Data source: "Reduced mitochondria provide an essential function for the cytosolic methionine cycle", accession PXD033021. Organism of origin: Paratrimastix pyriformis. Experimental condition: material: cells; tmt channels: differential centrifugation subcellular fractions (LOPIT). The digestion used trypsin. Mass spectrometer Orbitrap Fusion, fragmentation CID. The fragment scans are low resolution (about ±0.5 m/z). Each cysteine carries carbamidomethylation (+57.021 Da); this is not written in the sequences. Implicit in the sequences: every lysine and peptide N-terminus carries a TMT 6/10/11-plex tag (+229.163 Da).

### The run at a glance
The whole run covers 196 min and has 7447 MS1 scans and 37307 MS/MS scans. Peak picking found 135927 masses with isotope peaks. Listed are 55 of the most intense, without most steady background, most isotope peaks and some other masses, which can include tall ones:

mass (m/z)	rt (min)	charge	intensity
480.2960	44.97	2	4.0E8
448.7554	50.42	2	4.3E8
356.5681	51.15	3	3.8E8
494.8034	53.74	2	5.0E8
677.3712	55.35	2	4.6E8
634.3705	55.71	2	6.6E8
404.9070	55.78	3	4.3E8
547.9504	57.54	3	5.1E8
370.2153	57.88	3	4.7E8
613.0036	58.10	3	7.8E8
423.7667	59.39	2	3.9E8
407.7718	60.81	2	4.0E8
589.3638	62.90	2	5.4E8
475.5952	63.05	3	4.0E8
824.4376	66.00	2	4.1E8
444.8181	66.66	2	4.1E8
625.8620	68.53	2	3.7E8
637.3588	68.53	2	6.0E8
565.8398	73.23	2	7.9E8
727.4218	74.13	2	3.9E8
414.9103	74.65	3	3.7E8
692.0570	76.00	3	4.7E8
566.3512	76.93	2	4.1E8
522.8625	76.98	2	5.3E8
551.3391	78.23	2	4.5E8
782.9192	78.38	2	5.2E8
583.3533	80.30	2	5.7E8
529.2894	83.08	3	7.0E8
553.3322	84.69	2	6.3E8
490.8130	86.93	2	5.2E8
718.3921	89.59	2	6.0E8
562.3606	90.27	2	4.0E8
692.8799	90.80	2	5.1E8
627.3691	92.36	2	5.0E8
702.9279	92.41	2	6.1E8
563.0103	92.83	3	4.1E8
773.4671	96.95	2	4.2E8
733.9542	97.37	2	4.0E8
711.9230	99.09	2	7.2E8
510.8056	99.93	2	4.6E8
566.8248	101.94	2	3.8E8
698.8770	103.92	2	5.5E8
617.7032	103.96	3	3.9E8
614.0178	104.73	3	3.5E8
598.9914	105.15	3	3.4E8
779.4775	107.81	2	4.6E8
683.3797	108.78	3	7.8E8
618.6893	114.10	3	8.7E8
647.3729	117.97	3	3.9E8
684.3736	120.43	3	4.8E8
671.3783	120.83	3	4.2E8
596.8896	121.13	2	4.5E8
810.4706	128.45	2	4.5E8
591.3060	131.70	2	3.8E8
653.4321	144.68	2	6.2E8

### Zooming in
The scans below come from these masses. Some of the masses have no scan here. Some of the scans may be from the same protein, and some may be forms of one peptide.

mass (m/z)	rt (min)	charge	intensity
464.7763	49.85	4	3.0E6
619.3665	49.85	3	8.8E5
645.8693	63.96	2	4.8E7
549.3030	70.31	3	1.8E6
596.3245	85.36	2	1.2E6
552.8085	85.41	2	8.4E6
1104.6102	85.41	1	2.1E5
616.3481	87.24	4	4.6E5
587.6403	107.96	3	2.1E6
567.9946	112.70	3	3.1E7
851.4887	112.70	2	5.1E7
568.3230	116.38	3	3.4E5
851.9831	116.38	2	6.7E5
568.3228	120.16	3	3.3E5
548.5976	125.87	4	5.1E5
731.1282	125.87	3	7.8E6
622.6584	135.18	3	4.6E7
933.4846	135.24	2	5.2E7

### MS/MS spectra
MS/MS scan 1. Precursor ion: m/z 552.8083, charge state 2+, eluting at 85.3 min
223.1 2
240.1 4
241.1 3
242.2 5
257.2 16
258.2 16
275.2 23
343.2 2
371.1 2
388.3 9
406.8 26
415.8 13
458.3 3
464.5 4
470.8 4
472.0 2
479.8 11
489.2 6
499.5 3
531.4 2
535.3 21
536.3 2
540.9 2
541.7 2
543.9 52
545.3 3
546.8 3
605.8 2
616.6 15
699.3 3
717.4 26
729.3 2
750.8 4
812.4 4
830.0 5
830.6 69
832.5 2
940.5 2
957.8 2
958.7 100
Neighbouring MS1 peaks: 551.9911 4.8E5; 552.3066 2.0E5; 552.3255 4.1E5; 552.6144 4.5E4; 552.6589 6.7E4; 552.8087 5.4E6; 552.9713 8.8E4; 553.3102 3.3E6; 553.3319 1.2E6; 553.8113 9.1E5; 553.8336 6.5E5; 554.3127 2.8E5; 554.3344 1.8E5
Ions assigned: 275.2 y2 +QQ, 388.3 y3 +L, 489.2 y4 +T, 343.2 b1 +I, 458.3 b2 +D, 545.3 b3 +S, 616.6 b4 +A, 717.4 b5 +T, 830.6 b6 +L, 958.7 b7 +Q, 257.2 y2-18, 258.2 y2-17, 371.1 y3-17, 699.3 b5-18, 812.4 b6-18, 940.5 b7-18, 543.9 prec-18^2+
Best match: IDSATLQQ 99%
Protein: 60S ribosomal protein L10a (PAPYR_5675, A0ABQ8UKK6)

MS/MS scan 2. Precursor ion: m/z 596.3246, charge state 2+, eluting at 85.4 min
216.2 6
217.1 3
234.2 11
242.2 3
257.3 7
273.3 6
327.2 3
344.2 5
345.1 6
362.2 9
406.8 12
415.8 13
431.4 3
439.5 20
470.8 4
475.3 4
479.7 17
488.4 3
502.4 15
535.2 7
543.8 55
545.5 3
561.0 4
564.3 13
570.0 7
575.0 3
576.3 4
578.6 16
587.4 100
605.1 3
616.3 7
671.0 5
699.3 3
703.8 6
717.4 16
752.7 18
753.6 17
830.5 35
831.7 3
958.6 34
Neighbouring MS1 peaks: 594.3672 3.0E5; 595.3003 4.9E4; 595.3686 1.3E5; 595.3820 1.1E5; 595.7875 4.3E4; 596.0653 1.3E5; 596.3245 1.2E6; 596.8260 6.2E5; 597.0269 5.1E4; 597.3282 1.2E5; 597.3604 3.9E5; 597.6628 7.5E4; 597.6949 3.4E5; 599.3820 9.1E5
Against scan 1, the neutral mass is about 87.03 Da heavier. Shared peaks include scan 1's b4, b5, b6 and b7. Shifted by that mass: scan 1's y2 to 362.2 (y3 here), y3 to 475.3 (y4 here), y4 to 576.3 (y5 here).
Ions assigned: 234.2 y2 +QS, 362.2 y3 +Q, 475.3 y4 +L, 576.3 y5 +T, 616.3 b4, 717.4 b5 +T, 830.5 b6 +L, 958.6 b7 +Q, 344.2 y3-18, 345.1 y3-17, 587.4 prec-18^2+, 831.7 b6 M+1
Best match: IDSATLQQS 99%
Protein: 60S ribosomal protein L10a (PAPYR_5675, A0ABQ8UKK6)

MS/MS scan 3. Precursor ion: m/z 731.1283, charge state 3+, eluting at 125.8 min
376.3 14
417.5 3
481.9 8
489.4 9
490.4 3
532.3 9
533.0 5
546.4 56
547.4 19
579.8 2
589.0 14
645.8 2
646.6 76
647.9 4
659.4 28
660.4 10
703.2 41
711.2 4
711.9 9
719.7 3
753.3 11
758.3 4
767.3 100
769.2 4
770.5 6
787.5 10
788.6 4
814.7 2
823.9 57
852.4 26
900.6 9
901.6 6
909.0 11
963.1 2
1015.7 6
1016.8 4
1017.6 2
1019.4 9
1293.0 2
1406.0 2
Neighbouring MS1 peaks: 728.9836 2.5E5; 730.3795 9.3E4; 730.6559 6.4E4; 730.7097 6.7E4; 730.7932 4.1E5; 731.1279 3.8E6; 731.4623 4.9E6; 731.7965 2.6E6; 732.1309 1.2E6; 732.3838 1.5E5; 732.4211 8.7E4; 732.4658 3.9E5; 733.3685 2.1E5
Ions assigned: 376.3 y1 +K, 489.4 y2 +L, 546.4 y3 +G, 659.4 y4 +I, 787.5 y5 +Q, 900.6 y6 +L, 1015.7 y7 +D, 417.5 b3^2+ +KFV, 481.9 b4^2+ +E, 532.3 b5^2+ +T, 589.0 b6^2+ +I, 646.6 b7^2+ +D, 703.2 b8^2+ +L, 767.3 b9^2+ +Q, 823.9 b10^2+ +I, 852.4 b11^2+ +G, 909.0 b12^2+ +L, 770.5 y5-17, 579.8 b6-18^2+, 814.7 b10-18^2+, 490.4 y2 M+1, 547.4 y3 M+1, 660.4 y4 M+1, 788.6 y5 M+1, 901.6 y6 M+1, 1016.8 y7 M+1
Best match: KFVETIDLQIGLK 99%
Protein: 60S ribosomal protein L10a (PAPYR_5675, A0ABQ8UKK6)

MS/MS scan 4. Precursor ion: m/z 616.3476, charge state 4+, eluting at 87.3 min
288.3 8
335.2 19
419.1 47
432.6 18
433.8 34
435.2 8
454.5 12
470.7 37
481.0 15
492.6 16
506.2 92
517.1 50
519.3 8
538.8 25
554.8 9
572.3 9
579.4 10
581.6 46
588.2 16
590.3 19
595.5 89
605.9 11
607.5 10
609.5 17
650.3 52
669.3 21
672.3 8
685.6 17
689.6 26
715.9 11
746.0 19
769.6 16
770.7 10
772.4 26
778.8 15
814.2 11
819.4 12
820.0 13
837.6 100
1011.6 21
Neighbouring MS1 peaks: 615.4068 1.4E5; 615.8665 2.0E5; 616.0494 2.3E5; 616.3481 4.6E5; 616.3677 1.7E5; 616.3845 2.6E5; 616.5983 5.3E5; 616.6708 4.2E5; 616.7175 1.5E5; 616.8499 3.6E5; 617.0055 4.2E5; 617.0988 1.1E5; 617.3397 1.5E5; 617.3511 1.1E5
Ions assigned: 517.1 y5^2+, 581.6 y6^2+ +E, 650.3 y7^2+ +H, 685.6 y8^2+ +A, 778.8 y10^2+ +DA, 814.2 y11^2+ +A, 590.3 b3 +TVC, 715.9 b11^2+, 769.6 y10-18^2+, 572.3 b3-18
Best match: TVCVFADAAHEGEIKK 99%
Protein: 60S ribosomal protein L10a (PAPYR_5675, A0ABQ8UKK6)

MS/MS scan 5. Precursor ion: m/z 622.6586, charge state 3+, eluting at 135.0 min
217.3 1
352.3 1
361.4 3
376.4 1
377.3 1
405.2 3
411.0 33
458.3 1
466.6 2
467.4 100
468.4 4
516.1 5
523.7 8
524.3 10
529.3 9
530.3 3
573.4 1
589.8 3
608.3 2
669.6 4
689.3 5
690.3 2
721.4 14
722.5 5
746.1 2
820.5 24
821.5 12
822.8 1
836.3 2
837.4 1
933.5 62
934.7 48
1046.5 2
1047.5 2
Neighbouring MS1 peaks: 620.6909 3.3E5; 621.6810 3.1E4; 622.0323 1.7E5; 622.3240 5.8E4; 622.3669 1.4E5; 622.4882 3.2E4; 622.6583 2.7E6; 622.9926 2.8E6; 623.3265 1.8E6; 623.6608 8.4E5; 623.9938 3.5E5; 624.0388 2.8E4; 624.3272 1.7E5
Ions assigned: 529.3 y4, 689.3 y5 +C, 836.3 y6 +F, 1046.5 y8 +LP, 523.7 y8^2+, 377.3 b1 +F, 608.3 b4 +SGS, 721.4 b5 +I, 361.4 b5^2+, 820.5 b6 +V, 411.0 b6^2+, 516.1 b8^2+ +LP, 669.6 b10^2+ +FC, 467.4 b7^2+ or y7^2+, 933.5 y7 or b7, 530.3 y4 M+1, 690.3 y5 M+1, 722.5 b5 M+1, 821.5 b6 M+1
Best match: FSGSIVLPFCPCPR 99%
Protein: 60S ribosomal protein L10a (PAPYR_5675, A0ABQ8UKK6)

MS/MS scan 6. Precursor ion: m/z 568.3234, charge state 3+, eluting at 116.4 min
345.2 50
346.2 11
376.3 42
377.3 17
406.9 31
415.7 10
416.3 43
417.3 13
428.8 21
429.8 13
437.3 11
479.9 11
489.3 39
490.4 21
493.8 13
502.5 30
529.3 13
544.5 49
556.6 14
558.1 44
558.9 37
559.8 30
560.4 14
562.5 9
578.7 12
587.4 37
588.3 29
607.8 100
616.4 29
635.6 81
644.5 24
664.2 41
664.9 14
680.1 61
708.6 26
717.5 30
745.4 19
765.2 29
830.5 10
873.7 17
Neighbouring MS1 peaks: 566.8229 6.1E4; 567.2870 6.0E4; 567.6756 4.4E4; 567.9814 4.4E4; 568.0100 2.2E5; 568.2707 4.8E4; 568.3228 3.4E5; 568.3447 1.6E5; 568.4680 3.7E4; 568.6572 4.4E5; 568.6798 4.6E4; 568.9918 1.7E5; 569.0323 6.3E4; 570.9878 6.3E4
Compared with scan 2, this peptide measures about 511.31 Da heavier. The peaks in common include scan 2's b5 and b6. Moved by the same mass: scan 2's y2 to 745.4 (y7 here).
Ions assigned: 345.2 y3 +GIR, 416.3 y4 +A, 529.3 y5 +I, 745.4 y7 +Q[Deamidated]S, 437.3 y8^2+ +Q, 493.8 y9^2+ +L, 717.5 b5, 830.5 b6 +L, 479.9 b7^2+ +Q, 644.5 b10^2+ +Q[Deamidated]SI, 680.1 b11^2+ +A, 708.6 b12^2+ +G, 765.2 b13^2+ +I, 635.6 b10-18^2+, 544.5 y10^2+ or b8^2+, 616.4 y6 or b4, 562.5 prec-18^3+, 417.3 y4 M+1
Best match: IDSATLQQ[Deamidated]SIAGIR 95%
Protein: 60S ribosomal protein L10a (PAPYR_5675, A0ABQ8UKK6)

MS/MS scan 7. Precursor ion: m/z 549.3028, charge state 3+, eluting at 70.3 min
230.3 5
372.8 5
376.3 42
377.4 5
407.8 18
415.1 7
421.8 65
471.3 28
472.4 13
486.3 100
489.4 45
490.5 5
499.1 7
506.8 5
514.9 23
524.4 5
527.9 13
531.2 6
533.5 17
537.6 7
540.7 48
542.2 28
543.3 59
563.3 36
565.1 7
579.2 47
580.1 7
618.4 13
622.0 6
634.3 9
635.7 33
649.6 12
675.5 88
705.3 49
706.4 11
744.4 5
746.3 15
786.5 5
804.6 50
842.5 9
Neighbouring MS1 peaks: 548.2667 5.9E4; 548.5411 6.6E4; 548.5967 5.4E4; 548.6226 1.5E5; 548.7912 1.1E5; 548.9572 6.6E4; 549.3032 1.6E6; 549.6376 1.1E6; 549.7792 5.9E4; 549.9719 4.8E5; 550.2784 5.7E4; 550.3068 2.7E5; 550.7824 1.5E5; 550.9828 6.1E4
Ions assigned: 376.3 y1 +K, 489.4 y2 +I, 618.4 y3 +E, 675.5 y4 +G, 804.6 y5 +E, 506.8 y7^2+ +AH, 542.2 y8^2+ +A, 563.3 b3 +FAD, 634.3 b4 +A, 705.3 b5 +A, 842.5 b6 +H, 421.8 b6^2+, 486.3 b7^2+ +E, 514.9 b8^2+ +G, 579.2 b9^2+ +E, 786.5 y5-18, 533.5 y8-18^2+, 471.3 y6^2+ or y2-18, 635.7 b10^2+ or y10^2+, 543.3 prec-18^3+, 490.5 y2 M+1, 706.4 b5 M+1
Best match: FADAAHEGEIK 99%
Protein: 60S ribosomal protein L10a (PAPYR_5675, A0ABQ8UKK6)

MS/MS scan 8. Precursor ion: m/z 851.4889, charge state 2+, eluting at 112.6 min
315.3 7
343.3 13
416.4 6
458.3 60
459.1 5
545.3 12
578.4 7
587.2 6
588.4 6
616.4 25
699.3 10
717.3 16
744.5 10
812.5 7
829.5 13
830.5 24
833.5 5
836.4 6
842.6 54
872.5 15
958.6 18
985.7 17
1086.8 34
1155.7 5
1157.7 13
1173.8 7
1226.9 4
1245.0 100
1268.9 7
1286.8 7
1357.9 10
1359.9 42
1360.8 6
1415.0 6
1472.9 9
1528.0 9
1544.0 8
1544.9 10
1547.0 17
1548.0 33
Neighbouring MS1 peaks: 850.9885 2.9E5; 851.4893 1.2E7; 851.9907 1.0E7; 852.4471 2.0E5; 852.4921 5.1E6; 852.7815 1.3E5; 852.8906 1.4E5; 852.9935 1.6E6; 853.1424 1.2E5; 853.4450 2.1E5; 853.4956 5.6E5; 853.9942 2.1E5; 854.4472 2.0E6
Relative to scan 6, this peptide measures about 0.99 Da lighter. Recurring here: scan 6's b5, b6 and y4.
Ions assigned: 416.4 y4, 744.5 y7 +QSI, 872.5 y8 +Q, 985.7 y9 +L, 1086.8 y10 +T, 1157.7 y11 +A, 1245.0 y12 +S, 1359.9 y13 +D, 343.3 b1 +I, 458.3 b2 +D, 545.3 b3 +S, 717.3 b5 +AT, 830.5 b6 +L, 958.6 b7 +Q, 1173.8 b9 +QS, 1286.8 b10 +I, 1357.9 b11 +A, 1415.0 b12 +G, 1528.0 b13 +I, 699.3 b5-18, 812.5 b6-18, 1155.7 b9-18, 1268.9 b10-18, 315.3 a1, 588.4 a4, 616.4 y6 or b4, 842.6 prec-18^2+, 1360.8 y13 M+1
Best match: IDSATLQQSIAGIR 99%
Protein: 60S ribosomal protein L10a (PAPYR_5675, A0ABQ8UKK6)

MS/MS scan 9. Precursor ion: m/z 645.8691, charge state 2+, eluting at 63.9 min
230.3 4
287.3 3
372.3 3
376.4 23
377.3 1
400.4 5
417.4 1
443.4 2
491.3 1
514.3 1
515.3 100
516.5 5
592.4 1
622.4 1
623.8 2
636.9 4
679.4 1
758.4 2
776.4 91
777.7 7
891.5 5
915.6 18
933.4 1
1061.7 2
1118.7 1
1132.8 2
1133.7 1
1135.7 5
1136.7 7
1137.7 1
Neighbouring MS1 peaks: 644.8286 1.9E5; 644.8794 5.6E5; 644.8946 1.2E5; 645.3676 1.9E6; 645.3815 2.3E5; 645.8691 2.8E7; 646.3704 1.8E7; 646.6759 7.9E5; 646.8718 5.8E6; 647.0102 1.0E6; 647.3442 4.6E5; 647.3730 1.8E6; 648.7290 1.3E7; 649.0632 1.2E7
Ions assigned: 376.4 y1 +K, 491.3 y2 +D, 592.4 y3 +T, 776.4 y5 +PS, 891.5 y6 +D, 287.3 b1 +G, 400.4 b2 +I, 515.3 b3 +D, 915.6 b7, 758.4 y5-18, 372.3 a2, 636.9 prec-18^2+, 377.3 y1 M+1, 516.5 b3 M+1
Best match: GIDPSTDK 99%
Protein: 60S ribosomal protein L10a (PAPYR_5675, A0ABQ8UKK6)

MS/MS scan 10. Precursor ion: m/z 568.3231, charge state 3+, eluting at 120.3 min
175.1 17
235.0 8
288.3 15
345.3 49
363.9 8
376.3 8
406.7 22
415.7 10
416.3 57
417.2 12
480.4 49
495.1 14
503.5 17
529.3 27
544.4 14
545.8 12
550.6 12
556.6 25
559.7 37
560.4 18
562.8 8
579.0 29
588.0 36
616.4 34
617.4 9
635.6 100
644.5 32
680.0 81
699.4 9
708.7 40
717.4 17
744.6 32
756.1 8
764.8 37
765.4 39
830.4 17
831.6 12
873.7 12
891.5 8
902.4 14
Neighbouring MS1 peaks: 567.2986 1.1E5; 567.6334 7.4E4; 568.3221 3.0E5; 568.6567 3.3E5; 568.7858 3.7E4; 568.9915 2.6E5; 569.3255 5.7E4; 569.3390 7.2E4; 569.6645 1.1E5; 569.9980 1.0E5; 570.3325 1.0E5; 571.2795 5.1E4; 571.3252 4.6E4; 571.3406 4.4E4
Same precursor as scan 6, but 4 min later. A modification may sit on another residue here, which would move the fragments between the two sites. Recurring here: scan 6's b6, b10^2+, b11^2+, b12^2+, b13^2+, y3, y4 and y5.
Ions assigned: 175.1 y1 +R, 288.3 y2 +I, 345.3 y3 +G, 416.3 y4 +A, 529.3 y5 +I, 744.6 y7 +QS, 873.7 y8 +Q[Deamidated], 717.4 b5, 830.4 b6 +L, 480.4 b7^2+ +Q[Deamidated], 588.0 b9^2+ +QS, 644.5 b10^2+ +I, 680.0 b11^2+ +A, 708.7 b12^2+ +G, 764.8 b13^2+ +I, 363.9 y7-18^2+, 579.0 b9-18^2+, 635.6 b10-18^2+, 756.1 b13-18^2+, 544.4 y10^2+ or b8^2+, 616.4 y6 or b4, 699.4 b5-18 or b12-18^2+, 562.8 prec-18^3+, 417.2 y4 M+1, 831.6 b6 M+1
Best match: IDSATLQ[Deamidated]QSIAGIR 95%
Protein: 60S ribosomal protein L10a (PAPYR_5675, A0ABQ8UKK6)

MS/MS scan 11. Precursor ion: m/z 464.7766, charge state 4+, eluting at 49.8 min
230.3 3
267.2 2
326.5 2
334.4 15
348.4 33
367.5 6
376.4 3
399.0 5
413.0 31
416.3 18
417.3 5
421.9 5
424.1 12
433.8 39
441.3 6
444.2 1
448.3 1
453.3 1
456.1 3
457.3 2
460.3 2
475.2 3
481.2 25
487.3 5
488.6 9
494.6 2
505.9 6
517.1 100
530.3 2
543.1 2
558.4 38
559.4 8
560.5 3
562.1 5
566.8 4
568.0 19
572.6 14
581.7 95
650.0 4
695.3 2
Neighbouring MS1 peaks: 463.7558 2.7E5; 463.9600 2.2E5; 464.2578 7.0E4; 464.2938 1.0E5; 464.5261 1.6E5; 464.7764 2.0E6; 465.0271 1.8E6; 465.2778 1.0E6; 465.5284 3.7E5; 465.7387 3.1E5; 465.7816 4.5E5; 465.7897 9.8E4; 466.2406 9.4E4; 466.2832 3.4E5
Against scan 4, the neutral mass is about 606.28 Da lighter. The peaks in common include that scan's y5^2+, y6^2+ and y7^2+. Moved by the same mass, divided by the ion's charge: that scan's b11^2+ to 413.0 (b6^2+ here).
Ions assigned: 376.4 y1 +K, 367.5 y2^2+ +K, 424.1 y3^2+ +I, 517.1 y5^2+ +GE, 581.7 y6^2+ +E, 650.0 y7^2+ +H, 433.8 y7^3+, 481.2 y9^3+ +AA, 416.3 b2 +AD, 487.3 b3 +A, 558.4 b4 +A, 348.4 b5^2+ +H, 413.0 b6^2+ +E, 441.3 b7^2+ +G, 505.9 b8^2+ +E, 572.6 y6-18^2+, 488.6 y4^2+ or b10-18^3+, 417.3 b2 M+1, 559.4 b4 M+1
Best match: ADAAHEGEIKK 99%
Protein: 60S ribosomal protein L10a (PAPYR_5675, A0ABQ8UKK6)

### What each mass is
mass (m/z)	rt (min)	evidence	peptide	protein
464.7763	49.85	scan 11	ADAAHEGEIKK	60S ribosomal protein L10a (A0ABQ8UKK6)
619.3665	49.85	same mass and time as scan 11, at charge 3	ADAAHEGEIKK	60S ribosomal protein L10a (A0ABQ8UKK6)
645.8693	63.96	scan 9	GIDPSTDK	60S ribosomal protein L10a (A0ABQ8UKK6)
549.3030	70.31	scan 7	FADAAHEGEIK	60S ribosomal protein L10a (A0ABQ8UKK6)
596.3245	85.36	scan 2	IDSATLQQS	60S ribosomal protein L10a (A0ABQ8UKK6)
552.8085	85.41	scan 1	IDSATLQQ	60S ribosomal protein L10a (A0ABQ8UKK6)
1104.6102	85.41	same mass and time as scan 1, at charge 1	IDSATLQQ	60S ribosomal protein L10a (A0ABQ8UKK6)
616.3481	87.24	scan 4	TVCVFADAAHEGEIKK	60S ribosomal protein L10a (A0ABQ8UKK6)
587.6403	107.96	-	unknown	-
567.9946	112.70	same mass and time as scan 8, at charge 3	IDSATLQQSIAGIR	60S ribosomal protein L10a (A0ABQ8UKK6)
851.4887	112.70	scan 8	IDSATLQQSIAGIR	60S ribosomal protein L10a (A0ABQ8UKK6)
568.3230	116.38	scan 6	IDSATLQQ[Deamidated]SIAGIR	60S ribosomal protein L10a (A0ABQ8UKK6)
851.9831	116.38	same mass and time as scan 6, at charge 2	IDSATLQQ[Deamidated]SIAGIR	60S ribosomal protein L10a (A0ABQ8UKK6)
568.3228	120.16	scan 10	IDSATLQ[Deamidated]QSIAGIR	60S ribosomal protein L10a (A0ABQ8UKK6)
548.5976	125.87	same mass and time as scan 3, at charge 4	KFVETIDLQIGLK	60S ribosomal protein L10a (A0ABQ8UKK6)
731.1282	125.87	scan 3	KFVETIDLQIGLK	60S ribosomal protein L10a (A0ABQ8UKK6)
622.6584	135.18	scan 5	FSGSIVLPFCPCPR	60S ribosomal protein L10a (A0ABQ8UKK6)
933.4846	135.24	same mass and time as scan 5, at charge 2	FSGSIVLPFCPCPR	60S ribosomal protein L10a (A0ABQ8UKK6)

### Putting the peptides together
- Scans 1, 2, 3, 4, 5, 6, 7, 8, 9, 10 and 11: 9 peptides of 60S ribosomal protein L10a (PAPYR_5675, A0ABQ8UKK6). These scans cover residues 4-17, 26-46, 48-61 and 63-78 of its 221 residues.